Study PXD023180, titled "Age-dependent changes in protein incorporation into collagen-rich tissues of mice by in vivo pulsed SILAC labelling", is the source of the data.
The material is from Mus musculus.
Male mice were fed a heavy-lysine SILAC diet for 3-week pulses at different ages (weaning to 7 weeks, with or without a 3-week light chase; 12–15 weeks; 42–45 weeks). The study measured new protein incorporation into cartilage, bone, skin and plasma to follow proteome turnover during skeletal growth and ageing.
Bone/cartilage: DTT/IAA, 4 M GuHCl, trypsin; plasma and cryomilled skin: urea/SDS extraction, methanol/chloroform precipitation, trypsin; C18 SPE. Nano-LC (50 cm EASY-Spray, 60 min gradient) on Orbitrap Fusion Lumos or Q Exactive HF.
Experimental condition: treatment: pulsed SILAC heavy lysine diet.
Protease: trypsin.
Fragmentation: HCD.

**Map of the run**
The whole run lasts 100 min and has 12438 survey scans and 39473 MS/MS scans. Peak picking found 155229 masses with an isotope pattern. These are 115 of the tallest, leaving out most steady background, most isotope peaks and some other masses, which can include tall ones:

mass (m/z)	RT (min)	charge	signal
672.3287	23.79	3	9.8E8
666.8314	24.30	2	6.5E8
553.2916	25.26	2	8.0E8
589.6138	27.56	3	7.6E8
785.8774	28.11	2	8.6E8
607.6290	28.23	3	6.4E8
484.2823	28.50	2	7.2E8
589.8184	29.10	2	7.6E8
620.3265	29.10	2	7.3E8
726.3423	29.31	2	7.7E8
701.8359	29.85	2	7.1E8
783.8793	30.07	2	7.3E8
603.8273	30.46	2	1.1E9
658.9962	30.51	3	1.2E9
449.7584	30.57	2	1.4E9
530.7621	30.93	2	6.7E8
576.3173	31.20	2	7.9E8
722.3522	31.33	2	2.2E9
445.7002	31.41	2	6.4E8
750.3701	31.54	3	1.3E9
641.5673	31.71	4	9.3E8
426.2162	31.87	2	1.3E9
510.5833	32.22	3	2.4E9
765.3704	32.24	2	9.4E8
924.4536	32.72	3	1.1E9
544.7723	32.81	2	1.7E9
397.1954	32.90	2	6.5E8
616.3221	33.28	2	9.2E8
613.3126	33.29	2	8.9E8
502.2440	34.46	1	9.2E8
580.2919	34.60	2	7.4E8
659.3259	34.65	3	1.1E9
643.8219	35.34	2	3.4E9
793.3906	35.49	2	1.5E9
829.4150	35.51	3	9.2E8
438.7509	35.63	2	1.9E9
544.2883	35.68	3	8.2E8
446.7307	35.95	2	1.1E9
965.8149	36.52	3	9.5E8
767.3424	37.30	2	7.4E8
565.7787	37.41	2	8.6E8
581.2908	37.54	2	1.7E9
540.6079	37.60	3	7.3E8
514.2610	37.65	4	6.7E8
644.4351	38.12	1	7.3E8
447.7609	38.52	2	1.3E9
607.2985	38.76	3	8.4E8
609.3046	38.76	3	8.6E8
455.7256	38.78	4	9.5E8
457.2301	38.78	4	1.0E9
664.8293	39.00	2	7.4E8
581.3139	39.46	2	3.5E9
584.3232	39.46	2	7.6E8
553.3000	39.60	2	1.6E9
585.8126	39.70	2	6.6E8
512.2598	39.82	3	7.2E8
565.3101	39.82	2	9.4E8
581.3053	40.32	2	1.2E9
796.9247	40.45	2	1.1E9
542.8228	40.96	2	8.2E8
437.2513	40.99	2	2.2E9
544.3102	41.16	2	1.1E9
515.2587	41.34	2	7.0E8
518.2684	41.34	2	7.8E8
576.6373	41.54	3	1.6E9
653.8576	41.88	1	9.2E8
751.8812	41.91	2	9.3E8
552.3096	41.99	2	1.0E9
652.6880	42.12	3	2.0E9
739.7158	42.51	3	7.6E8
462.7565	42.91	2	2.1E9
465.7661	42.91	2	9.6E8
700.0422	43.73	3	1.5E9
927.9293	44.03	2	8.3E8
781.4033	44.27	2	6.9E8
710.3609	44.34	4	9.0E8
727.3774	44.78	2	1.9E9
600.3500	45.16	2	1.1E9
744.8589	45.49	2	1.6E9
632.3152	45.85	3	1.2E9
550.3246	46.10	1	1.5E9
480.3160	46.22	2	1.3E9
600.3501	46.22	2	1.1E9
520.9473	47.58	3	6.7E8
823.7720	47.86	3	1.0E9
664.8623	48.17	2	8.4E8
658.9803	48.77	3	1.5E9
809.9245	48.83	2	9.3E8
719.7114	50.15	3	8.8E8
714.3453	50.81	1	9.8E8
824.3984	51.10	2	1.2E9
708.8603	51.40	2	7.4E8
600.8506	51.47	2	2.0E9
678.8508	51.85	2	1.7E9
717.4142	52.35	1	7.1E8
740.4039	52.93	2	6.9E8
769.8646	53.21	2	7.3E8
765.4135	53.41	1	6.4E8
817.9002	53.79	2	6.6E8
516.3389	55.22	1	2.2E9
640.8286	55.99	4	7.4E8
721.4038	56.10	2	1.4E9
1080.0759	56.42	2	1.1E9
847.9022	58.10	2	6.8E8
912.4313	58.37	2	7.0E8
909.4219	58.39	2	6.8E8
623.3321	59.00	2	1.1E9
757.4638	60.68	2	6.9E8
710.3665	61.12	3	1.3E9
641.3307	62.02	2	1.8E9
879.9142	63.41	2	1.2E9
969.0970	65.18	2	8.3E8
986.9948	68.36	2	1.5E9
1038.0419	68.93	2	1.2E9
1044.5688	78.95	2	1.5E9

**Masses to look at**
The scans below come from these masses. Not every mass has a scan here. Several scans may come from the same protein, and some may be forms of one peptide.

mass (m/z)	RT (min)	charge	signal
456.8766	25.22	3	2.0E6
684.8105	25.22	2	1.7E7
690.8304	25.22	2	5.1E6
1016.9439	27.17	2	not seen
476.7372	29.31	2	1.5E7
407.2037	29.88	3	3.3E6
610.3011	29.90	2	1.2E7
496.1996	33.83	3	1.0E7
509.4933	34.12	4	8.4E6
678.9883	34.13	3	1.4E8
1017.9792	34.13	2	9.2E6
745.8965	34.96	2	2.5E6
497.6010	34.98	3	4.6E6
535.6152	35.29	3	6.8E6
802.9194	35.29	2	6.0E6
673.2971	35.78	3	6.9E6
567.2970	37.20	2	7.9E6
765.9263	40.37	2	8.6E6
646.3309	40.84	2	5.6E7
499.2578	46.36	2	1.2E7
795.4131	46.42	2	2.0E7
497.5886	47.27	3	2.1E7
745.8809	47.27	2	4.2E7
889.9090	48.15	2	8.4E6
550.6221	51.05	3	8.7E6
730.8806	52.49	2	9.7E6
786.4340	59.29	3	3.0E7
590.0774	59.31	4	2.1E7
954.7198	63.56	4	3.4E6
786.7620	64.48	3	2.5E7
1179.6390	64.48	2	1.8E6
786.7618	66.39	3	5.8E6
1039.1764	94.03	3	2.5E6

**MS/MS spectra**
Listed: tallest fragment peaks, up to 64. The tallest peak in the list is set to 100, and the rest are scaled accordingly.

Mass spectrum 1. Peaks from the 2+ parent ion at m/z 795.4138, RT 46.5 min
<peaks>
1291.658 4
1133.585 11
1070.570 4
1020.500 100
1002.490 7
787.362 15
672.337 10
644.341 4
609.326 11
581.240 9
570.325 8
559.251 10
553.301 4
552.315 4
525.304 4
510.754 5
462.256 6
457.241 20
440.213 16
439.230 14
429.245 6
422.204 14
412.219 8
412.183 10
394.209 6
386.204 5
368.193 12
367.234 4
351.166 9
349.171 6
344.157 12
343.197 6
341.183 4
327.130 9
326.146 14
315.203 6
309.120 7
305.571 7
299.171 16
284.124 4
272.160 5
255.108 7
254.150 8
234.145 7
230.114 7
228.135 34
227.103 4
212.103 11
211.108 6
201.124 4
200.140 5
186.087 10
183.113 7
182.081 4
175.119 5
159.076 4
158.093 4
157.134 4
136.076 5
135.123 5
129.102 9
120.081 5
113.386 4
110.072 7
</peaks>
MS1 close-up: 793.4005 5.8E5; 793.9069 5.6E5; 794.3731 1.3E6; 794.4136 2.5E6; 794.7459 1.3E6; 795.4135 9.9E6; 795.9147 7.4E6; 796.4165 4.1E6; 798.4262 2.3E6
Assignments:
120.081	F immonium
129.102	y1-H2O
158.093	internal NA-CO
159.076	internal AS
186.087	internal NA
200.140	a2
211.108	b2-NH3
212.103	internal ASA-H2O
227.103	internal PE
228.135	b2
230.114	internal ASA
234.145	y2
254.150	internal SAI-H2O
272.160	internal SAI
284.124	internal PEG
299.171	b3
343.197	internal ASAI
344.157	internal NASA
349.171	y3
368.193	b4-H2O
386.204	b4
412.183	internal PEGQ
429.245	a5
439.230	b5-H2O
440.213	b5-NH3
457.241	b5
462.256	y4
510.754	y9^2
552.315	b6-H2O
553.301	b6-NH3
559.251	internal PEGQF
570.325	b6
609.326	y5
672.337	internal PEGQFI
1002.490	y9-H2O
1020.500	y9
1133.585	y10
1291.658	y12
Possible sequences:
  LNASAIPEGQFIDSK 0.99
From: Myosin-4 (Myh4, Q5SX39) (or a close relative)

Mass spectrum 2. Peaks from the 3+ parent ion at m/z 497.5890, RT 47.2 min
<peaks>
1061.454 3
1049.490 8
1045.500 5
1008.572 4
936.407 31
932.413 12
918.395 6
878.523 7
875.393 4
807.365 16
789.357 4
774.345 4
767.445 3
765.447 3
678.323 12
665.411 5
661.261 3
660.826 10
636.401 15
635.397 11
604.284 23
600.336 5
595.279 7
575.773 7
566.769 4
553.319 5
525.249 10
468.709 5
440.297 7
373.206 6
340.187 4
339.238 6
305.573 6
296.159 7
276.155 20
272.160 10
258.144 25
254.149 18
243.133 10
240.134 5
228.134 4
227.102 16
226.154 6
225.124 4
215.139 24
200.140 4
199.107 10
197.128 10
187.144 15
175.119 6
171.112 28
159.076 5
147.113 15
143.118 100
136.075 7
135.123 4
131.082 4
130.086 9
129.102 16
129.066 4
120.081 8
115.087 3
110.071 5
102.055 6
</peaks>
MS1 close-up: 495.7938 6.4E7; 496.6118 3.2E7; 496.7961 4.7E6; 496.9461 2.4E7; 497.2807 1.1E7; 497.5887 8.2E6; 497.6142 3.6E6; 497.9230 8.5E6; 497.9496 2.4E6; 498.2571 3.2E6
Assignments:
102.055	E immonium
129.102	y1-H2O
130.086	y1-NH3
131.082	internal GT-CO
143.118	a2
147.113	y1
159.076	internal GT
171.112	b2
187.144	internal TL-CO
197.128	internal TL-H2O
215.139	internal TL
225.124	internal LE-H2O
243.133	internal LE
254.149	internal LGT-H2O
258.144	y2-H2O
272.160	internal LGT
276.155	y2
468.709	y7^2
525.249	y8^2
566.769	y9-H2O^2
575.773	y9^2
595.279	y10-H2O^2
604.284	y10^2
660.826	y11^2
678.323	y5
789.357	y6-H2O
807.365	y6
918.395	y7-H2O
936.407	y7
1049.490	y8
Possible sequences:
  GLLGTLEEMRDEK 0.99
From: Myosin-4 (Myh4, Q5SX39)

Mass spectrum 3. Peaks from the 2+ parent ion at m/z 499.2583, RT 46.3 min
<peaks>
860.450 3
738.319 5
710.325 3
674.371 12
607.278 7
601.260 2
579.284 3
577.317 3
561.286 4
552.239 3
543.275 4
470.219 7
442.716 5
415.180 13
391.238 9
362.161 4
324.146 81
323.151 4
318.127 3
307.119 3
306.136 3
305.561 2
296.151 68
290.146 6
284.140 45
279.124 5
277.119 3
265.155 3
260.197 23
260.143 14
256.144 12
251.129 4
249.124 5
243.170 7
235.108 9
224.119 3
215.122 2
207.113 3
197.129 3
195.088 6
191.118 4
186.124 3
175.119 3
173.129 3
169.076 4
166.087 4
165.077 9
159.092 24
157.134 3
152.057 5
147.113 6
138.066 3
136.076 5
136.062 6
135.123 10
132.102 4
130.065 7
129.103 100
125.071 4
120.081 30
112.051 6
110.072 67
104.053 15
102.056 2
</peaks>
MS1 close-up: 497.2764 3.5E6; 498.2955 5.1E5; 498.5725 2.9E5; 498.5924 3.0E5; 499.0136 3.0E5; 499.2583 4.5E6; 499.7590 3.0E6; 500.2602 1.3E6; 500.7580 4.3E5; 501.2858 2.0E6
Assignments:
104.053	M immonium
110.072	H immonium
132.102	y1
159.092	W immonium
243.170	y2-NH3
256.144	internal WP-CO
260.143	internal MK
260.197	y2
284.140	internal WP
296.151	a2
306.136	b2-H2O
318.127	internal WM
324.146	b2
391.238	y3
415.180	internal PWM
470.219	internal WPW
543.275	internal PWMK
577.317	y4
579.284	a4
601.260	internal WPWM
607.278	b4
674.371	y5
710.325	a5
738.319	b5
860.450	y6
Possible sequences:
  HWPWMKL 0.99
From: Myosin-4 (Myh4, Q5SX39) (or a close relative)

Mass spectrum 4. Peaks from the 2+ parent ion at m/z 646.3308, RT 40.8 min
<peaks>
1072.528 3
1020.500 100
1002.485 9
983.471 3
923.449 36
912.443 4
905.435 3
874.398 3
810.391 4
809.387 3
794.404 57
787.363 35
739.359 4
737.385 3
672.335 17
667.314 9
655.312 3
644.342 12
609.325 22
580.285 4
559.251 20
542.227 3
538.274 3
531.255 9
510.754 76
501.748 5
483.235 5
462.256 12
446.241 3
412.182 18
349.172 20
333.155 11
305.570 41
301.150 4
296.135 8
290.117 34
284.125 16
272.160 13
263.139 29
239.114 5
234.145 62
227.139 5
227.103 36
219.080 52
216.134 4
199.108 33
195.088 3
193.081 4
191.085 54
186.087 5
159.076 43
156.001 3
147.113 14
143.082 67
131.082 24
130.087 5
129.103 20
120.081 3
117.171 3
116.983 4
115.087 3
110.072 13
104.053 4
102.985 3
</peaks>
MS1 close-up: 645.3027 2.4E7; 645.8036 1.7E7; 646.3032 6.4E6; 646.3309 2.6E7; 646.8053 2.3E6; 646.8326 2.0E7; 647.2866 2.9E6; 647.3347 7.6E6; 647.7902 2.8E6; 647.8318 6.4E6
Against scan 1, the neutral mass is about 298.17 Da lighter. The peaks in common include scan 1's y2, y3, y4, y5, y9 and y9^2. Moved by the same mass: that scan's b5 to 159.076 (b2 here), b6 to 272.160 (b3 here).
Assignments:
120.081	F immonium
129.103	y1-H2O
130.087	y1-NH3
131.082	a2
147.113	y1
159.076	b2
186.087	internal GQ
199.108	internal PE-CO
216.134	y2-H2O
227.103	internal PE
234.145	y2
272.160	b3
284.125	internal PEG
333.155	internal GQF
349.172	y3
412.182	internal PEGQ
446.241	internal GQFI
462.256	y4
501.748	y9-H2O^2
510.754	y9^2
559.251	internal PEGQF
609.325	y5
672.335	internal PEGQFI
737.385	y6
794.404	y7
905.435	y8-H2O
923.449	y8
1002.485	y9-H2O
1020.500	y9
Possible sequences:
  SAIPEGQFIDSK 0.99
From: Myosin-4 (Myh4, Q5SX39) (or a close relative)

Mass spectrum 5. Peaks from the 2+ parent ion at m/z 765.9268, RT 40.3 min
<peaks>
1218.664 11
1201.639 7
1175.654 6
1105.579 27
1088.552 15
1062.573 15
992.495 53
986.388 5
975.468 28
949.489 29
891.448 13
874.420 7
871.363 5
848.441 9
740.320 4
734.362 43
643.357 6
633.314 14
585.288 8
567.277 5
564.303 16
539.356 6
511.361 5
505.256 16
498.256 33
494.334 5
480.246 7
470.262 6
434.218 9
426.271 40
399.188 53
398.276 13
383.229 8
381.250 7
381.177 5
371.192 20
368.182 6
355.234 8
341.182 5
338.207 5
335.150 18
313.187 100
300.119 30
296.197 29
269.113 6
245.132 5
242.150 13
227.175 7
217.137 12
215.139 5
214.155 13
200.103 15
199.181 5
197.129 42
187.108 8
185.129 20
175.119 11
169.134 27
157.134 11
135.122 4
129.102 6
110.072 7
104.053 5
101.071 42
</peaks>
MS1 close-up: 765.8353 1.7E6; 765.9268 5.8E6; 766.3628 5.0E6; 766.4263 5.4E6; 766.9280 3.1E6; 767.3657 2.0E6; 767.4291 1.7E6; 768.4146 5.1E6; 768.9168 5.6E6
Assignments:
101.071	Q immonium
157.134	a2
175.119	y1
185.129	b2
197.129	internal IT-H2O
199.181	internal LI-CO
200.103	internal AQ
214.155	internal QL-CO
215.139	internal IT
227.175	internal LI
242.150	internal QL
313.187	b3
335.150	y2
355.234	internal QLI
398.276	a4
426.271	b4
434.218	y3
505.256	y4
511.361	a5
539.356	b5
633.314	y5
734.362	y6
874.420	y7-NH3
891.448	y7
975.468	y8-NH3
992.495	y8
1088.552	y9-NH3
1105.579	y9
1201.639	y10-NH3
1218.664	y10
Possible sequences:
  LAQLITR[Deamidated]TQAVC[Carbamidomethyl]R 0.45
  LAQIITR[Deamidated]TQAVC[Carbamidomethyl]R 0.45
Mass alone cannot separate the I and L versions.
From: Myosin-4 (Myh4, Q5SX39) (or a close relative)

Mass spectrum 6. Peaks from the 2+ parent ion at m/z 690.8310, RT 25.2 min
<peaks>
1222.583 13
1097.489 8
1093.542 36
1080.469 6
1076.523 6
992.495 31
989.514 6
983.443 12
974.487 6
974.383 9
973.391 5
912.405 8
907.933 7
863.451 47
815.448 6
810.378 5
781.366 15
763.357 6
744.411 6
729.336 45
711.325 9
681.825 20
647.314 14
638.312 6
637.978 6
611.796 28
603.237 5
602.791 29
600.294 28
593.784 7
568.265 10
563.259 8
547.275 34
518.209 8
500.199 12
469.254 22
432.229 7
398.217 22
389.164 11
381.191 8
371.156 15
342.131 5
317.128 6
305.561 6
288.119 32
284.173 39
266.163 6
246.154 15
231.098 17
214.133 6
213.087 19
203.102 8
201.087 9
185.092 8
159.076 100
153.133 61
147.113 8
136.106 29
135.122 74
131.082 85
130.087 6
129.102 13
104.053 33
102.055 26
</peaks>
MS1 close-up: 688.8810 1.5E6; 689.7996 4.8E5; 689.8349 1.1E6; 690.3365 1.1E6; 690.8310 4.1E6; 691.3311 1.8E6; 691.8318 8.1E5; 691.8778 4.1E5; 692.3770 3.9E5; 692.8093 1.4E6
Assignments:
102.055	E immonium
104.053	M immonium
131.082	a2
135.122	y1-H2O
136.106	y1-NH3
153.133	y1
159.076	b2
201.087	internal AE
203.102	internal ET-CO
213.087	internal ET-H2O
231.098	internal ET
266.163	y2-H2O
284.173	y2
288.119	b3
317.128	internal MAN
371.156	b4-H2O
381.191	y3-NH3
389.164	b4
398.217	y3
432.229	y7^2
469.254	y4
500.199	b5-H2O
518.209	b5
547.275	y9^2
600.294	y5
602.791	y10-H2O^2
611.796	y10^2
638.312	y11-H2O^2
647.314	y11^2
681.825	p-H2O^2
711.325	y6-H2O
729.336	y6
763.357	b7-H2O
781.366	b7
863.451	y7
912.405	b8
974.487	y8-H2O
983.443	b9
992.495	y8
1076.523	y9-NH3
1080.469	b10-NH3
1093.542	y9
1097.489	b10
1222.583	y10
Possible sequences:
  SAETEK[Label:13C(6)]EMANMK[Label:13C(6)] 0.99
From: Myosin-4 (Myh4, Q5SX39) (or a close relative)

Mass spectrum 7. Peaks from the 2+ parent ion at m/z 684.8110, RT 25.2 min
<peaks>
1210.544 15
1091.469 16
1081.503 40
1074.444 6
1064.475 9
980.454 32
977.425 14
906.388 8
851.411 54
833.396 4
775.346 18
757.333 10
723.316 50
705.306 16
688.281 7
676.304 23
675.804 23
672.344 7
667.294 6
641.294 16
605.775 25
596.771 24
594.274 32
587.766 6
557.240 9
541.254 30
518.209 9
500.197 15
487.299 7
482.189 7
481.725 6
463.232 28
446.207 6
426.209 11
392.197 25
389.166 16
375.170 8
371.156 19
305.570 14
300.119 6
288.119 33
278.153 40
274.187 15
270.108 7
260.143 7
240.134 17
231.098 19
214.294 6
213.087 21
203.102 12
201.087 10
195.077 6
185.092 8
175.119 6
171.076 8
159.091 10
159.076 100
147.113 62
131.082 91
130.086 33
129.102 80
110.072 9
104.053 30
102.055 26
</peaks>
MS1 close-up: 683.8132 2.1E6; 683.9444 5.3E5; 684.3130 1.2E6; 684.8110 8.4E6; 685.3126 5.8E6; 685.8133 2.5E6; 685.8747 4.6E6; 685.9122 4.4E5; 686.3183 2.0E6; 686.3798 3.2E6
Against scan 6, this peptide measures about 12.04 Da lighter. Recurring here: scan 6's b2, b3, b4 and b5. Moved by the same mass, divided by the ion's charge: scan 6's y7 to 851.411, y7^2 to 426.209, y8 to 980.454, y9 to 1081.503, y9^2 to 541.254.
Assignments:
102.055	E immonium
104.053	M immonium
129.102	y1-H2O
130.086	y1-NH3
131.082	a2
147.113	y1
159.076	b2
201.087	internal AE
203.102	internal ET-CO
213.087	internal ET-H2O
231.098	internal ET
260.143	y2-H2O
270.108	b3-H2O
278.153	y2
288.119	b3
371.156	b4-H2O
375.170	y3-NH3
389.166	b4
392.197	y3
426.209	y7^2
446.207	y4-NH3
463.232	y4
481.725	y8-H2O^2
500.197	b5-H2O
518.209	b5
541.254	y9^2
594.274	y5
596.771	y10-H2O^2
605.775	y10^2
641.294	y11^2
675.804	p-H2O^2
676.304	p-H2O^2 isotope
705.306	y6-H2O
723.316	y6
757.333	b7-H2O
775.346	b7
833.396	y7-H2O
851.411	y7
906.388	b8
977.425	b9
980.454	y8
1064.475	y9-NH3
1074.444	b10-NH3
1081.503	y9
1091.469	b10
1210.544	y10
Possible sequences:
  SAETEKEMANMK 0.99
From: Myosin-4 (Myh4, Q5SX39) (or a close relative)

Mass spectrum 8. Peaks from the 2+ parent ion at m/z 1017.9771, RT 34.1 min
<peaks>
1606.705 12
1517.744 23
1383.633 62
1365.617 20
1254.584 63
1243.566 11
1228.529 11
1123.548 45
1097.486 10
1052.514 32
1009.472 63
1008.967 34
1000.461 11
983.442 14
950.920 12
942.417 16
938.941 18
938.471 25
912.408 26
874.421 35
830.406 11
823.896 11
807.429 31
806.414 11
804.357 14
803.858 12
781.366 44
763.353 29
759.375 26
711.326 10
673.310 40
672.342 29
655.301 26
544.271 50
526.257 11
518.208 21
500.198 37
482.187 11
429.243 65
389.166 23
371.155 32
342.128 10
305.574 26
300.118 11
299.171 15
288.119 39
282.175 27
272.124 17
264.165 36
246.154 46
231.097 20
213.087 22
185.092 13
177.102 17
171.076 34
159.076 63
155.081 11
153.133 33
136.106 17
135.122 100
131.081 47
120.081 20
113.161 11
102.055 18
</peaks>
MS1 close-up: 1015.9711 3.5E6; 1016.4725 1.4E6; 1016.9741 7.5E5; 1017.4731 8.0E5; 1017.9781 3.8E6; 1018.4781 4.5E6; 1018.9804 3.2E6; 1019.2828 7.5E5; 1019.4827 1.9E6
Relative to scan 6, this peptide measures about 654.29 Da heavier. Recurring here: scan 6's b3, b4, b5, b7, b8, b9, b10 and y1. Shifted by that mass: that scan's y2 to 938.471 (y7 here), y3 to 1052.514 (y8 here), y4 to 1123.548 (y9 here), y5 to 1254.584 (y10 here), y6 to 1383.633 (y11 here).
Assignments:
102.055	E immonium
120.081	F immonium
131.081	a2
135.122	y1-H2O
136.106	y1-NH3
153.133	y1
159.076	b2
213.087	internal ET-H2O
231.097	internal ET
264.165	y2-H2O
282.175	y2
288.119	b3
371.155	b4-H2O
389.166	b4
429.243	y3
500.198	b5-H2O
518.208	b5
526.257	y4-H2O
544.271	y4
655.301	y5-H2O
673.310	y5
759.375	y12^2
763.353	b7-H2O
781.366	b7
803.858	b14^2
804.357	b14^2 isotope
807.429	y6
823.896	y13^2
874.421	y14^2
912.408	b8
938.471	y7
938.941	y15^2
983.442	b9
1008.967	p-H2O^2
1009.472	p-NH3^2
1052.514	y8
1097.486	b10
1123.548	y9
1228.529	b11
1254.584	y10
1365.617	y11-H2O
1383.633	y11
1517.744	y12
1606.705	b14
Possible sequences:
  SAETEK[Label:13C(6)]EMANMK[Label:13C(6)]EDFEK[Label:13C(6)] 0.99
From: Myosin-4 (Myh4, Q5SX39)

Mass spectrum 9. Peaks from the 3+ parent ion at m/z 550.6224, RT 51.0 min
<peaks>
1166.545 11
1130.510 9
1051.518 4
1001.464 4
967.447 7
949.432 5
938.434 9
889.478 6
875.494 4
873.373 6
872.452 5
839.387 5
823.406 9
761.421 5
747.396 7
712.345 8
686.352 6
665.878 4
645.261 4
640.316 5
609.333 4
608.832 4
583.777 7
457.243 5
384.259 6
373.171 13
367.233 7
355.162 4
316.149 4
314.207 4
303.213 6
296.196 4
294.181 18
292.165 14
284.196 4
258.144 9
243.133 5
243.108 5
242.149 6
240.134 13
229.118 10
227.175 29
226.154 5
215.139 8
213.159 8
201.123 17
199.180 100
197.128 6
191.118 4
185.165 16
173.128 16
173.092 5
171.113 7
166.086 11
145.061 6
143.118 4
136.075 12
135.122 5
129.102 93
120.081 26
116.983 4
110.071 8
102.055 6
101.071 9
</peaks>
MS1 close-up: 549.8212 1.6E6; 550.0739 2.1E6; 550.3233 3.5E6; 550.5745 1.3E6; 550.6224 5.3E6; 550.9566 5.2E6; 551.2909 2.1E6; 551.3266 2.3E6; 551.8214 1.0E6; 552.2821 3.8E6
Assignments:
101.071	Q immonium
110.071	H immonium
120.081	F immonium
136.075	Y immonium
166.086	y1
199.180	a2
227.175	b2
240.134	internal LGS-H2O
258.144	internal LGS
284.196	b3
294.181	y2
316.149	internal SID
373.171	internal GSID
457.243	y3
583.777	y9^2
640.316	y10^2
686.352	y5
712.345	y12^2
823.406	y6
938.434	y7
1051.518	y8
1166.545	y9
Possible sequences:
  LLGSIDIDHTQYKF 0.99
From: Myosin-4 (Myh4, Q5SX39) (or a close relative)

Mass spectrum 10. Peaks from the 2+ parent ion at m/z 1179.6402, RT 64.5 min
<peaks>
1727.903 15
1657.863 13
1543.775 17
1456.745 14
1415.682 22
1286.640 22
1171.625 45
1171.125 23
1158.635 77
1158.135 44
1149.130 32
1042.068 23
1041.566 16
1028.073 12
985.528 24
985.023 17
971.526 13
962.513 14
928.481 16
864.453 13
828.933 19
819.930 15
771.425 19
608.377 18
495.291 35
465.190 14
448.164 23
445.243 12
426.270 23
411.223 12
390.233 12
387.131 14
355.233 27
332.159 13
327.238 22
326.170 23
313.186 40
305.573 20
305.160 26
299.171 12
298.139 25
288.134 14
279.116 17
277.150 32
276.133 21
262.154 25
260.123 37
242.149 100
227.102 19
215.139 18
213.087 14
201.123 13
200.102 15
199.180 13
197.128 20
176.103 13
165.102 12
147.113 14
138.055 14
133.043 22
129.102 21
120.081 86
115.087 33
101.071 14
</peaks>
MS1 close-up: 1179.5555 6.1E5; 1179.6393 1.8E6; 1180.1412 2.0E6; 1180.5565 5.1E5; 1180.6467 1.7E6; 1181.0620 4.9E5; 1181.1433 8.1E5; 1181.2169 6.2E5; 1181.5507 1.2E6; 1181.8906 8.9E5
Assignments:
101.071	a2
176.103	y1
242.149	b3
260.123	y2-NH3
277.150	y2
313.186	internal LAQ
327.238	a4
355.233	b4
390.233	y3
426.270	internal LAQL
495.291	b6-H2O
608.377	b7-H2O
819.930	b15-H2O^2
828.933	b15^2
864.453	b16^2
928.481	b17^2
985.023	b18^2
985.528	b18^2 isotope
1041.566	b19^2
1042.068	b19^2 isotope
1171.125	p-NH3^2
1171.625	p-NH3^2 isotope
1286.640	b12
1415.682	b13
1543.775	b14
1727.903	b16
Possible sequences:
  AGLLGTLEEMRDEKLAQLITR[Deamidated] 0.90
From: Myosin-4 (Myh4, Q5SX39)

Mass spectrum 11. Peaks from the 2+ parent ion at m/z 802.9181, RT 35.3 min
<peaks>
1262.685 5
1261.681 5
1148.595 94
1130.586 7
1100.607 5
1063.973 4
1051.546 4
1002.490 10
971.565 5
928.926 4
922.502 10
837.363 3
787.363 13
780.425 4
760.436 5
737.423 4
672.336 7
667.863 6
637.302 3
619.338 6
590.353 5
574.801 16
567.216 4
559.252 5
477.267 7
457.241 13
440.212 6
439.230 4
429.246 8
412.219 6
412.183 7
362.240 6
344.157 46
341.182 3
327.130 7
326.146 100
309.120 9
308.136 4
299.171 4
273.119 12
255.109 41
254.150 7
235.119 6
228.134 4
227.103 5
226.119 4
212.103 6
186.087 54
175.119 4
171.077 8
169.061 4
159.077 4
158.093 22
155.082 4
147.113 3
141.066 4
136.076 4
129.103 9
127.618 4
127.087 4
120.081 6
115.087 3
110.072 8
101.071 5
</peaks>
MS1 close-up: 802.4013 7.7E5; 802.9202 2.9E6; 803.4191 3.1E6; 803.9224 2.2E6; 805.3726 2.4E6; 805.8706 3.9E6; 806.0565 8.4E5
Assignments:
101.071	Q immonium
120.081	F immonium
129.103	y1-H2O
141.066	internal AS-H2O
147.113	y1
158.093	a2
159.077	internal AS
169.061	b2-NH3
186.087	b2
227.103	internal PE
255.109	b3-H2O
273.119	b3
326.146	b4-H2O
327.130	b4-NH3
344.157	b4
362.240	y3
412.183	internal PEGQ
429.246	a5
439.230	b5-H2O
440.212	b5-NH3
457.241	b5
477.267	y4
559.252	internal PEGQF
574.801	y10^2
590.353	y5
672.336	internal PEGQFI
737.423	y6
922.502	y8
1051.546	y9
1130.586	y10-H2O
1148.595	y10
1261.681	y11
1262.685	y11 isotope
Possible sequences:
  NASAIPEGQFIDSKK 0.99
From: Myosin-4 (Myh4, Q5SX39) (or a close relative)

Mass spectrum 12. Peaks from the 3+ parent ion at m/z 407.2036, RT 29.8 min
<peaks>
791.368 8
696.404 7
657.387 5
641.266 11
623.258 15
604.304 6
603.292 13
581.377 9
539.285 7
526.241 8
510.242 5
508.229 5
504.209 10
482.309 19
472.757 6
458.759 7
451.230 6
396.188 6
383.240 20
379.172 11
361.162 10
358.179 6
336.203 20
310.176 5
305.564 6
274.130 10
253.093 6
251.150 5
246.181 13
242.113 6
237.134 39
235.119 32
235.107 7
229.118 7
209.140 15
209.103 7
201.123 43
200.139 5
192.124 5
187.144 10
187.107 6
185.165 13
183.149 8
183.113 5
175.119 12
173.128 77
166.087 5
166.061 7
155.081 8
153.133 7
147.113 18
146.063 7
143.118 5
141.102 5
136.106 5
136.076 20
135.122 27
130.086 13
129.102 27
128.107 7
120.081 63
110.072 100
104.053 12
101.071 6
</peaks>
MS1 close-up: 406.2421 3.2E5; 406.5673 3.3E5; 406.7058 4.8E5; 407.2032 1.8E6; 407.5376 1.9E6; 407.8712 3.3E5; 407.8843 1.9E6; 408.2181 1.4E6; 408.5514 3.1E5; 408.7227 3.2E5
Assignments:
101.071	Q immonium
110.072	H immonium
129.102	y1-H2O
130.086	y1-NH3
136.076	Y immonium
147.113	y1
173.128	a2
183.113	b2-H2O
201.123	b2
310.176	y2
396.188	y6^2
510.242	y8^2
539.285	y4
791.368	y6
Possible sequences:
  SIDIDHTQYK 0.99
From: Myosin-4 (Myh4, Q5SX39) (or a close relative)

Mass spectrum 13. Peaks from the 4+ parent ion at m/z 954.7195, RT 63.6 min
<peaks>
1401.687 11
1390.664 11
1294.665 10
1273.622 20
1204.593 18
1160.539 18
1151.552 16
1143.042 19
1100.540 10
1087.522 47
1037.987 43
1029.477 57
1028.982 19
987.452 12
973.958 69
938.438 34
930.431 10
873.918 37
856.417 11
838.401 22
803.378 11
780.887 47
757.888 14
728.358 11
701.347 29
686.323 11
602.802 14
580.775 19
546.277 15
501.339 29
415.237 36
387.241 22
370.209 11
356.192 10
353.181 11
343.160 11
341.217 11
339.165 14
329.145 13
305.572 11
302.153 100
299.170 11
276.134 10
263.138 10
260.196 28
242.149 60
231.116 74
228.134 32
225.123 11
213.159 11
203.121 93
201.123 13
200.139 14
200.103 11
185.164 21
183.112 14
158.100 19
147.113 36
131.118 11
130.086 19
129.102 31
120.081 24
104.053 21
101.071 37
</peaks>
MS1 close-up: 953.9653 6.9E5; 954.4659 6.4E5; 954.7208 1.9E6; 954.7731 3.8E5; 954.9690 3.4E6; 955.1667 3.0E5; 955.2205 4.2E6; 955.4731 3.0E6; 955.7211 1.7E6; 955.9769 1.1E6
Assignments:
101.071	Q immonium
104.053	M immonium
129.102	y1-H2O
130.086	y1-NH3
147.113	y1
200.103	internal QA
200.139	internal QV-CO
203.121	a2
228.134	internal QV
231.116	b2
242.149	internal LQ
260.196	y2
299.170	internal VQA
302.153	b3
329.145	internal QAE
341.217	internal LQV
343.160	internal NDL
356.192	internal QVQ
370.209	internal QLQ
387.241	a4
415.237	b4
501.339	y4
546.277	b5
580.775	b10^2
602.802	y10^2
701.347	b12^2
757.888	b13^2
780.887	y14^2
803.378	b7
838.401	y15^2
873.918	y16^2
938.438	y17^2
973.958	y18^2
1028.982	y19-H2O^2
1029.477	y19-NH3^2
1037.987	y19^2
1087.522	y20^2
1143.042	y21-NH3^2
1151.552	y21^2
1160.539	b10
1204.593	y10
1273.622	b11
1390.664	y12
1401.687	b12
Possible sequences:
  MVALMQEKNDLQLQVQAEADGLADAEERCDQLIK 0.99
From: Myosin-4 (Myh4, Q5SX39)

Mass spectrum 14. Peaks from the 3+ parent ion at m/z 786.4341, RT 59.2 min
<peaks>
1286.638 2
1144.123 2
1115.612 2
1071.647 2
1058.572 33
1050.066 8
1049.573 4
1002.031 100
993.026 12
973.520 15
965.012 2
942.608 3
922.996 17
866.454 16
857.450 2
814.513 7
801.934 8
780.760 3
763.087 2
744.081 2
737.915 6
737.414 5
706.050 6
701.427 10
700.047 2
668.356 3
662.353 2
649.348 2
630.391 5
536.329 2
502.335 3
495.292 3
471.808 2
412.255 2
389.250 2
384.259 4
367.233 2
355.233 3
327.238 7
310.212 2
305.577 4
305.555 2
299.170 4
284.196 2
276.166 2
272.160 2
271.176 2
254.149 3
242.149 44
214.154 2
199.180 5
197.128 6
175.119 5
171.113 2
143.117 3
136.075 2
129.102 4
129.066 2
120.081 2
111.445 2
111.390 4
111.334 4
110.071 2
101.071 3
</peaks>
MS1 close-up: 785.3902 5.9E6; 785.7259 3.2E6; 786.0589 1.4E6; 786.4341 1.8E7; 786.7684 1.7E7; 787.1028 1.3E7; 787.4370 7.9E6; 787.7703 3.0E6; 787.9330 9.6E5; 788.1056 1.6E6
Relative to scan 10, this peptide measures about 0.99 Da lighter. Recurring here: scan 10's b3, b4 and b12. Shifted by that mass: scan 10's y1 to 175.119, y2 to 276.166, y3 to 389.250.
Assignments:
101.071	a2
129.066	b2
143.117	internal GL-CO
171.113	internal GL
175.119	y1
214.154	a3
242.149	b3
254.149	internal LGT-H2O
272.160	internal LGT
276.166	y2
284.196	internal GLL
327.238	a4
355.233	b4
384.259	a5
389.250	y3
412.255	b5
471.808	y8^2
495.292	b6-H2O
502.335	y4
536.329	y9^2
630.391	y5
701.427	y6
706.050	y18^3
737.414	y12^2
737.915	y12^2 isotope
780.760	p-NH3^3
801.934	y13^2
814.513	y7
857.450	y14-H2O^2
866.454	y14^2
922.996	y15^2
942.608	y8
965.012	y16-NH3^2
973.520	y16^2
993.026	y17-H2O^2
1002.031	y17^2
1049.573	y18-H2O^2
1050.066	y18-NH3^2
1058.572	y18^2
1071.647	y9
1286.638	b12
Possible sequences:
  AGLLGTLEEMRDEKLAQLITR 0.99
From: Myosin-4 (Myh4, Q5SX39)

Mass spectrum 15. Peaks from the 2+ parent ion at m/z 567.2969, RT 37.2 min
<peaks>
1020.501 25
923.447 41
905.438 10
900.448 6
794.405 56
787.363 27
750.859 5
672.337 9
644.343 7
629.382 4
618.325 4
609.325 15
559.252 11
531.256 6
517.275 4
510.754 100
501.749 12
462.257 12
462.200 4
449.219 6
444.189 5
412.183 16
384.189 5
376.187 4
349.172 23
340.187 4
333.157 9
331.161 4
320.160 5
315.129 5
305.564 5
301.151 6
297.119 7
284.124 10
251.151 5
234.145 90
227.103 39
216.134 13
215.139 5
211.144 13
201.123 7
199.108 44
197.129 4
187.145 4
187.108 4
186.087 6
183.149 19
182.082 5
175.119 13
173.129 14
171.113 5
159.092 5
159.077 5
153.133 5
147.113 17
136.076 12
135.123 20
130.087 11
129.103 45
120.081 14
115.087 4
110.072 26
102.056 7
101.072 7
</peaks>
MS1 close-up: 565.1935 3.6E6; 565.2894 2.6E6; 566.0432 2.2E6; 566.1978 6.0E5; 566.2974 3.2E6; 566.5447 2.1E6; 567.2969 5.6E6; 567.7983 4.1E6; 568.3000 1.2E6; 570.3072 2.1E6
Against scan 4, this peptide measures about 158.07 Da lighter. Shared peaks include that scan's y2, y3, y4, y5, y7, y8, y9 and y9^2.
Assignments:
101.072	Q immonium
102.056	E immonium
120.081	F immonium
129.103	y1-H2O
130.087	y1-NH3
147.113	y1
183.149	a2
186.087	internal GQ
199.108	internal PE-CO
211.144	b2
216.134	y2-H2O
227.103	internal PE
234.145	y2
284.124	internal PEG
297.119	internal EGQ-H2O
315.129	internal EGQ
331.161	y3-H2O
333.157	internal GQF
340.187	b3
349.172	y3
376.187	internal FID
412.183	internal PEGQ
462.200	internal EGQF
462.257	y4
501.749	y9-H2O^2
510.754	y9^2
559.252	internal PEGQF
609.325	y5
644.343	a6
672.337	b6
794.405	y7
900.448	b8
905.438	y8-H2O
923.447	y8
1020.501	y9
Possible sequences:
  IPEGQFIDSK 0.99
From: Myosin-4 (Myh4, Q5SX39) (or a close relative)

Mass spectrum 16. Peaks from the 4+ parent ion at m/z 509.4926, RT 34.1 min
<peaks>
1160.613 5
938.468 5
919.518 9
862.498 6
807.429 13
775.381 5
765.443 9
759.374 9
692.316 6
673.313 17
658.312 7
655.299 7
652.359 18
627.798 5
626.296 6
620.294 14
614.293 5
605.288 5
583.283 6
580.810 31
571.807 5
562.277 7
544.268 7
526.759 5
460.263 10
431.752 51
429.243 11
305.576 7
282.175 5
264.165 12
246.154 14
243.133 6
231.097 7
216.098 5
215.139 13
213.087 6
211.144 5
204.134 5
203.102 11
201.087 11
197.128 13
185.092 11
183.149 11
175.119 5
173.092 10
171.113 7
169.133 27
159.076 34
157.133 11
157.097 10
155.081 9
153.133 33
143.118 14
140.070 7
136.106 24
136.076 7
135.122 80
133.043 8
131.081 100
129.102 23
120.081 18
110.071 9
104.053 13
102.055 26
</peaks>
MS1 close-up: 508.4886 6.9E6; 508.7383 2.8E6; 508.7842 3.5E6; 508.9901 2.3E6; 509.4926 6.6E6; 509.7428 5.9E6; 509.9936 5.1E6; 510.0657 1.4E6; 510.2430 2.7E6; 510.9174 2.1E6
The same neutral mass as scan 8, in a different charge state and at about the same time. Shared peaks include that scan's y1, y2, y3, y4, y5, y6, y7 and y12^2.
Assignments:
102.055	E immonium
104.053	M immonium
120.081	F immonium
131.081	a2
135.122	y1-H2O
136.106	y1-NH3
153.133	y1
159.076	b2
264.165	y2-H2O
282.175	y2
429.243	y3
526.759	y8^2
544.268	y4
562.277	y9^2
583.283	y14^3
626.296	y15^3
627.798	y10^2
655.299	y5-H2O
673.313	y5
692.316	y11^2
759.374	y12^2
807.429	y6
938.468	y7
Possible sequences:
  SAETEK[Label:13C(6)]EMANMK[Label:13C(6)]EDFEK[Label:13C(6)] 0.99
From: Myosin-4 (Myh4, Q5SX39)

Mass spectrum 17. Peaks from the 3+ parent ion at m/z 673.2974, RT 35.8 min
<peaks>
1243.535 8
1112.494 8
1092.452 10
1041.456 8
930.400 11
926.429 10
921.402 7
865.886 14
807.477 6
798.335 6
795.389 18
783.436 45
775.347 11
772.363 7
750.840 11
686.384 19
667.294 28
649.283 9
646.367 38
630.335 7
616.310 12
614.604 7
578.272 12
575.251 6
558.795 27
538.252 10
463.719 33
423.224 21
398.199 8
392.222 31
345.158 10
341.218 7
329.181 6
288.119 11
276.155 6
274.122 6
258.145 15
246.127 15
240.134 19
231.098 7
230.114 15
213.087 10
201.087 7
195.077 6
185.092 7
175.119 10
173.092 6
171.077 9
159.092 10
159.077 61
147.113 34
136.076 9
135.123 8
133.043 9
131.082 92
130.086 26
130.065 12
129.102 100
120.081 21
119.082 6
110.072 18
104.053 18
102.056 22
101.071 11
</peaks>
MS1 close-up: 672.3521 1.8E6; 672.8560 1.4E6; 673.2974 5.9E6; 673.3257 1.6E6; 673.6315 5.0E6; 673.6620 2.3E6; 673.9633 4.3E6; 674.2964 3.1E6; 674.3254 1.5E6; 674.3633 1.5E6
Relative to scan 8, this peptide measures about 17.07 Da lighter. The peaks in common include that scan's b2 and b3. Shifted by that mass, divided by the ion's charge: scan 8's y12^2 to 750.840, y14^2 to 865.886, y15^2 to 930.400.
Assignments:
102.056	E immonium
104.053	M immonium
120.081	F immonium
129.102	y1-H2O
130.086	y1-NH3
131.082	a2
147.113	y1
159.077	b2
173.092	internal AE-CO
201.087	internal AE
213.087	internal ET-H2O
231.098	internal ET
258.145	y2-H2O
276.155	y2
288.119	b3
398.199	y6^2
423.224	y3
463.719	y7^2
538.252	y4
649.283	y5-H2O
667.294	y5
750.840	y12^2
775.347	b7
795.389	y6
798.335	b14^2
865.886	y14^2
921.402	y15-H2O^2
926.429	y7
930.400	y15^2
1041.456	y8
1092.452	b10
1112.494	y9
1243.535	y10
Possible sequences:
  SAETEKEMAN[Deamidated]MKEDFEK 0.99
From: Myosin-4 (Myh4, Q5SX39)

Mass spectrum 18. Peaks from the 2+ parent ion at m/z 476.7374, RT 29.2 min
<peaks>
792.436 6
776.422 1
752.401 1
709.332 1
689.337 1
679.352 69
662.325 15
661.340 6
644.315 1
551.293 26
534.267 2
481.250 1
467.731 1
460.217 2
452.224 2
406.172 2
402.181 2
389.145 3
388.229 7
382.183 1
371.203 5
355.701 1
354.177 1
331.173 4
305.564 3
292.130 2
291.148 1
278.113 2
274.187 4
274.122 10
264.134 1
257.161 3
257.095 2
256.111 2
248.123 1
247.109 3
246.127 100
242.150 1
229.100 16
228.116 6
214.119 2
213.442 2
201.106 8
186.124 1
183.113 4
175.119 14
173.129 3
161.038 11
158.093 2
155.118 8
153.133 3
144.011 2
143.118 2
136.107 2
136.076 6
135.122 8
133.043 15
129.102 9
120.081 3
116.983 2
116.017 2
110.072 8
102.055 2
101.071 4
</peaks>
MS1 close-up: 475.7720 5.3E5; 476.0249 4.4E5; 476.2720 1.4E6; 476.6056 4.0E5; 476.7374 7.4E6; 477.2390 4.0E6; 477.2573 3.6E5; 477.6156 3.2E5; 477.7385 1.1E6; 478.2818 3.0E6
Assignments:
101.071	Q immonium
133.043	a1
136.076	Y immonium
158.093	y1-NH3
175.119	y1
186.124	internal NV-CO
214.119	internal NV
242.150	internal IQ
246.127	a2
256.111	b2-H2O
257.161	y2-NH3
264.134	internal QY-CO
274.122	b2
274.187	y2
278.113	internal YN
292.130	internal QY
371.203	y3-NH3
388.229	y3
402.181	b3
406.172	internal QYN
467.731	p-H2O^2
534.267	y4-NH3
551.293	y4
662.325	y5-NH3
679.352	y5
792.436	y6
Possible sequences:
  C[Carbamidomethyl]IQYNVR 0.99
From: Myosin-4 (Myh4, Q5SX39) (or a close relative)

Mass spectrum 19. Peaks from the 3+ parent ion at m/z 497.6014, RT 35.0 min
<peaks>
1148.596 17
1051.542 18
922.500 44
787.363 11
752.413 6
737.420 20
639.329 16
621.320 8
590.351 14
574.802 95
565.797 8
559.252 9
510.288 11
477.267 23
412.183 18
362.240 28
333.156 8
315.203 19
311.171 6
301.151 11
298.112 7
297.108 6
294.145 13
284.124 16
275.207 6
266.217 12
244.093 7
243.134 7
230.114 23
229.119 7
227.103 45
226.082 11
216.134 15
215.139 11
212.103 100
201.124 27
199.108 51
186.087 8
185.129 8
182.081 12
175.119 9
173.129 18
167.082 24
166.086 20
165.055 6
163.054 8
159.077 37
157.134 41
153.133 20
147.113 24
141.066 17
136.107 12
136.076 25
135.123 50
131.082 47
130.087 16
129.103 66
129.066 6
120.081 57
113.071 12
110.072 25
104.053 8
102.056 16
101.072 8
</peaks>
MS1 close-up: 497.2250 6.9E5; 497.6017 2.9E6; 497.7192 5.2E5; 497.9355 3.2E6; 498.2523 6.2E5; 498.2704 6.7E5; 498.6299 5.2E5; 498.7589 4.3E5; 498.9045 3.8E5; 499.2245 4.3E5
Compared with scan 11, the neutral mass is about 114.04 Da lighter. Recurring here: that scan's y3, y4, y5, y6, y8, y9, y10 and y10^2. Shifted by that mass: that scan's b3 to 159.077 (b2 here), b4 to 230.114 (b3 here).
Assignments:
101.072	Q immonium
102.056	E immonium
120.081	F immonium
129.103	y1-H2O
130.087	y1-NH3
131.082	a2
141.066	b2-H2O
147.113	y1
157.134	internal AI-CO
159.077	b2
185.129	internal AI
186.087	internal GQ
199.108	internal PE-CO
201.124	internal ID-CO
212.103	b3-H2O
216.134	internal SK
227.103	internal PE
229.119	internal ID
230.114	b3
275.207	y2
284.124	internal PEG
333.156	internal GQF
362.240	y3
412.183	internal PEGQ
477.267	y4
559.252	internal PEGQF
565.797	y10-H2O^2
574.802	y10^2
590.351	y5
737.420	y6
922.500	y8
1051.542	y9
1148.596	y10
Possible sequences:
  ASAIPEGQFIDSKK 0.99
From: Myosin-4 (Myh4, Q5SX39) (or a close relative)

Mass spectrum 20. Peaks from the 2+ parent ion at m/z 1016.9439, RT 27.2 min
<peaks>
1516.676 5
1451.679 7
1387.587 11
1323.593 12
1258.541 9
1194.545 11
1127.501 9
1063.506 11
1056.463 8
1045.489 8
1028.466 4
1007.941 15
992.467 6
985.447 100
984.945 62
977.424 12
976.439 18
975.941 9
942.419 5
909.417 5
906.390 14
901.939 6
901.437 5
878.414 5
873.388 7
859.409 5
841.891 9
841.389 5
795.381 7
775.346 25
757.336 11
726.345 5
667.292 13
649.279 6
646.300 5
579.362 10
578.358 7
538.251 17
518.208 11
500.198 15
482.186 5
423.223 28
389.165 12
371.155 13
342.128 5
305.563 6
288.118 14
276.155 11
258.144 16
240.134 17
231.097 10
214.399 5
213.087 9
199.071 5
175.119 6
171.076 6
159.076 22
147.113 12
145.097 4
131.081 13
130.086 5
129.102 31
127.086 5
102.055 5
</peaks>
Against scan 8, this peptide measures about 2.07 Da lighter. Recurring here: that scan's b2, b3, b4 and b5. Moved by the same mass, divided by the ion's charge: scan 8's y14^2 to 873.388.
Assignments:
102.055	E immonium
129.102	y1-H2O
130.086	y1-NH3
131.081	a2
147.113	y1
159.076	b2
213.087	internal ET-H2O
231.097	internal ET
258.144	y2-H2O
276.155	y2
288.118	b3
371.155	b4-H2O
389.165	b4
423.223	y3
500.198	b5-H2O
518.208	b5
538.251	y4
646.300	b6
649.279	y5-H2O
667.292	y5
757.336	b7-H2O
775.346	b7
795.381	y6
841.389	y14-CH4SO^2
841.891	y14-CH4SO^2 isotope
873.388	y14^2
906.390	b8
942.419	y7
977.424	b9
984.945	p-CH4SO^2
985.447	p-CH4SO^2 isotope
992.467	y8-CH4SO
1007.941	p-H2O^2
1056.463	y8
1063.506	y9-CH4SO
1127.501	y9
1194.545	y10-CH4SO
1258.541	y10
1323.593	y11-CH4SO
1387.587	y11
1451.679	y12-CH4SO
Possible sequences:
  SAETEKEMANM[Oxidation]KEDFEK 0.99
From: Myosin-4 (Myh4, Q5SX39)

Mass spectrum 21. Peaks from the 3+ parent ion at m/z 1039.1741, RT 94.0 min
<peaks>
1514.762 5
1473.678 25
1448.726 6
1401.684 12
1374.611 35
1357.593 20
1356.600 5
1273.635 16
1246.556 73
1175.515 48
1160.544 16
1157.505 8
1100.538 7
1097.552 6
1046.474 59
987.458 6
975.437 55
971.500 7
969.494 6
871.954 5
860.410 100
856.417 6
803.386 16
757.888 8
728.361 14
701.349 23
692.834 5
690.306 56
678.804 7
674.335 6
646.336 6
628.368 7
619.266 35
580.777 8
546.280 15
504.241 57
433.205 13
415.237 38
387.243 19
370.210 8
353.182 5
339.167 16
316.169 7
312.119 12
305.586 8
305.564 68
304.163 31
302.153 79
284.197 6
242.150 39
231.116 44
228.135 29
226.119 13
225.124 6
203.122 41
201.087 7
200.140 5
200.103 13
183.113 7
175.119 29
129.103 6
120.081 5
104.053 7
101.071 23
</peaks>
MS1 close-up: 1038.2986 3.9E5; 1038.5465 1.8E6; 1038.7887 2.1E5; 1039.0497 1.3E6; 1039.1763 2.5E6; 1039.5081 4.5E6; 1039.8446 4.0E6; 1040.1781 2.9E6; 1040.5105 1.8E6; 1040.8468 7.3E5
Against scan 13, the neutral mass is about 700.35 Da lighter. Recurring here: that scan's b5, b7, b10, b10^2, b11, b12, b12^2 and b13^2. Shifted by that mass: that scan's y10 to 504.241 (y4 here), y12 to 690.306 (y6 here).
Assignments:
101.071	Q immonium
104.053	M immonium
175.119	y1
200.103	internal QA
200.140	internal QV-CO
201.087	internal AE
203.122	a2
228.135	internal QV
231.116	b2
242.150	internal LQ
284.197	internal VAL
302.153	b3
304.163	y2
316.169	internal ALM
370.210	internal QLQ
387.243	a4
415.237	b4
433.205	y3
504.241	y4
546.280	b5
580.777	b10^2
619.266	y5
674.335	b6
678.804	y13-H2O^2
690.306	y6
692.834	b12-NH3^2
701.349	b12^2
757.888	b13^2
803.386	b7
860.410	y8
975.437	y9
1046.474	y10
1157.505	y11-H2O
1160.544	b10
1175.515	y11
1246.556	y12
1273.635	b11
1356.600	y13-H2O
1357.593	y13-NH3
1374.611	y13
1401.684	b12
1473.678	y14
1514.762	b13
Possible sequences:
  MVALMQEKNDLQLQVQAEADGLADAEER 0.99
From: Myosin-4 (Myh4, Q5SX39)

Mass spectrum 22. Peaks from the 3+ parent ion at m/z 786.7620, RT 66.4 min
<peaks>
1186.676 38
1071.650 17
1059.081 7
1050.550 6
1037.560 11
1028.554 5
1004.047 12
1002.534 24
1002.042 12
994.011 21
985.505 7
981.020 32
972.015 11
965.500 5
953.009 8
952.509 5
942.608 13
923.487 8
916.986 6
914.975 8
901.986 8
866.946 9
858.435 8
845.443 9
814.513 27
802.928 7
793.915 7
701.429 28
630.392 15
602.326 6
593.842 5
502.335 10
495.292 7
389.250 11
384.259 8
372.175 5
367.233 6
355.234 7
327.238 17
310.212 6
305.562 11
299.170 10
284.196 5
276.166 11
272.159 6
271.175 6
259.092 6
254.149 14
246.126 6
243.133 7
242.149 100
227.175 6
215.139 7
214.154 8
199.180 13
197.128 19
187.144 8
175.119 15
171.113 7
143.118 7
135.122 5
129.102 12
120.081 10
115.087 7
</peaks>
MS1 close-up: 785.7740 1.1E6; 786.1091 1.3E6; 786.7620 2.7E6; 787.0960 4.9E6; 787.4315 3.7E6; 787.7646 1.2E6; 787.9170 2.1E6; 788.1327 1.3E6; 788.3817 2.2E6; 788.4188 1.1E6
Against scan 14, this peptide measures about 0.98 Da heavier. Shared peaks include scan 14's y2, y3, y4, y5, y6, y7, y8 and y9. Shifted by that mass, divided by the ion's charge: scan 14's y14^2 to 866.946, y15^2 to 923.487.
Assignments:
143.118	internal GL-CO
171.113	internal GL
175.119	y1
187.144	internal TL-CO
197.128	internal TL-H2O
199.180	internal LL-CO
214.154	a3
215.139	internal TL
227.175	internal LL
242.149	b3
243.133	internal LE
254.149	internal LGT-H2O
259.092	internal EE
272.159	internal LGT
276.166	y2
284.196	internal GLL
327.238	a4
355.234	b4
372.175	internal LEE
389.250	y3
495.292	b6-H2O
502.335	y4
593.842	y10^2
630.392	y5
701.429	y6
793.915	y13-NH3^2
814.513	y7
858.435	y14-NH3^2
866.946	y14^2
914.975	y15-NH3^2
923.487	y15^2
942.608	y8
965.500	y16-NH3^2
994.011	y17-NH3^2
1050.550	y18-NH3^2
1071.650	y9
1186.676	y10
Possible sequences:
  AGLLGTLEEMR[Deamidated]DEKLAQLITR 0.90
From: Myosin-4 (Myh4, Q5SX39)

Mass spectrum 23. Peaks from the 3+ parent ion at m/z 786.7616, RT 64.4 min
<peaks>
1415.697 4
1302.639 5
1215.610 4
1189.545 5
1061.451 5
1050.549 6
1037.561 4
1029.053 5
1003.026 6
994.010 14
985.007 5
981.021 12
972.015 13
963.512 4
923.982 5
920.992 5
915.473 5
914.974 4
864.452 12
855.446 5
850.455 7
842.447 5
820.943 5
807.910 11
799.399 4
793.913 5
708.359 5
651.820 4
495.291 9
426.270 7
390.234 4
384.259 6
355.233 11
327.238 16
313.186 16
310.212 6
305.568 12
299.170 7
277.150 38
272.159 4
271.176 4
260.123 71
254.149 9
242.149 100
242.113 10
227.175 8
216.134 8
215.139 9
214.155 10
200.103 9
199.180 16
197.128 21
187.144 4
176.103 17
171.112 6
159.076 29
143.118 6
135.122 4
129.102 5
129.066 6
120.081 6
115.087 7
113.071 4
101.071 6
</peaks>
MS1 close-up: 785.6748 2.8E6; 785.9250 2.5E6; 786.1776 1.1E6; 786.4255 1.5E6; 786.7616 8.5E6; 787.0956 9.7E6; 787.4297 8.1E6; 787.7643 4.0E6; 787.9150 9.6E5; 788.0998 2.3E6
Assignments:
101.071	a2
129.066	b2
143.118	internal GL-CO
159.076	y1-NH3
171.112	internal GL
176.103	y1
187.144	internal TL-CO
197.128	internal TL-H2O
199.180	internal LL-CO
200.103	internal AQ
214.155	a3
215.139	internal TL
227.175	internal LL
242.149	b3
254.149	internal LGT-H2O
260.123	y2-NH3
272.159	internal LGT
277.150	y2
313.186	internal LAQ
327.238	a4
355.233	b4
390.234	y3
426.270	internal LAQL
495.291	b6-H2O
793.913	y13-NH3^2
855.446	b16-H2O^2
864.452	b16^2
914.974	y15-NH3^2
915.473	y15-NH3^2 isotope
994.010	y17-NH3^2
1050.549	y18-NH3^2
Possible sequences:
  AGLLGTLEEMRDEKLAQLITR[Deamidated] 0.40
  none of these 0.60
From: Myosin-4 (Myh4, Q5SX39), if the peptide is right

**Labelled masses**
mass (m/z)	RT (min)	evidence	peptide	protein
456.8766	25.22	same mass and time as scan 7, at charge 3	SAETEKEMANMK	Myh4 (or a close relative)
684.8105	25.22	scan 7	SAETEKEMANMK	Myh4 (or a close relative)
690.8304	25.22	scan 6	SAETEK[Label:13C(6)]EMANMK[Label:13C(6)]	Myh4 (or a close relative)
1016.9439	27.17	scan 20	SAETEKEMANM[Oxidation]KEDFEK	Myh4
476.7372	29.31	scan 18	C[Carbamidomethyl]IQYNVR	Myh4 (or a close relative)
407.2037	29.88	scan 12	SIDIDHTQYK	Myh4 (or a close relative)
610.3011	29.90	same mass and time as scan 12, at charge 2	SIDIDHTQYK	Myh4 (or a close relative)
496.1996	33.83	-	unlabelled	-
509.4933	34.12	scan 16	SAETEK[Label:13C(6)]EMANMK[Label:13C(6)]EDFEK[Label:13C(6)]	Myh4
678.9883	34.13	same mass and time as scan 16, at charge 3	SAETEK[Label:13C(6)]EMANMK[Label:13C(6)]EDFEK[Label:13C(6)]	Myh4
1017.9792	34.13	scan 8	SAETEK[Label:13C(6)]EMANMK[Label:13C(6)]EDFEK[Label:13C(6)]	Myh4
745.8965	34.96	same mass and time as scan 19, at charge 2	ASAIPEGQFIDSKK	Myh4 (or a close relative)
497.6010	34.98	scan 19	ASAIPEGQFIDSKK	Myh4 (or a close relative)
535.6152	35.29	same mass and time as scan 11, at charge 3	NASAIPEGQFIDSKK	Myh4 (or a close relative)
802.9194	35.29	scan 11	NASAIPEGQFIDSKK	Myh4 (or a close relative)
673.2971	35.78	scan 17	SAETEKEMAN[Deamidated]MKEDFEK	Myh4
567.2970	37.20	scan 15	IPEGQFIDSK	Myh4 (or a close relative)
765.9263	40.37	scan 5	LAQLITR[Deamidated]TQAVC[Carbamidomethyl]R (I or L uncertain)	Myh4 (or a close relative)
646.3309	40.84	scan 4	SAIPEGQFIDSK	Myh4 (or a close relative)
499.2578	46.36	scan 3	HWPWMKL	Myh4 (or a close relative)
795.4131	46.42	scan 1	LNASAIPEGQFIDSK	Myh4 (or a close relative)
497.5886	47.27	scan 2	GLLGTLEEMRDEK	Myh4
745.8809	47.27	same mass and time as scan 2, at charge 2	GLLGTLEEMRDEK	Myh4
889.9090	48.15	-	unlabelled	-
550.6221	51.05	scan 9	LLGSIDIDHTQYKF	Myh4 (or a close relative)
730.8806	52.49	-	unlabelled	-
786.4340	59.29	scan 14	AGLLGTLEEMRDEKLAQLITR	Myh4
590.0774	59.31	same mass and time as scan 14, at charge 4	AGLLGTLEEMRDEKLAQLITR	Myh4
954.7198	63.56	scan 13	MVALMQEKNDLQLQVQAEADGLADAEERCDQLIK	Myh4
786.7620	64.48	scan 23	AGLLGTLEEMRDEKLAQLITR[Deamidated] (only a guess)	Myh4, if the peptide is right
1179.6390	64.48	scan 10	AGLLGTLEEMRDEKLAQLITR[Deamidated]	Myh4
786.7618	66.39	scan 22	AGLLGTLEEMR[Deamidated]DEKLAQLITR	Myh4
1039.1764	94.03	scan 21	MVALMQEKNDLQLQVQAEADGLADAEER	Myh4

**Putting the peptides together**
- Scans 1, 2, 3, 4, 5, 6, 7, 8, 9, 10, 11, 12, 13, 14, 15, 16, 17, 18, 19, 20, 21 and 22: 16 peptides of Myosin-4 (Myh4, Q5SX39). These scans cover residues 729-744, 749-762, 771-797, 817-823, 830-836, 846-862 and 881-914 of its 1939 residues. 11 of the peptides could also come from a close relative. Scan 23 may belong here too.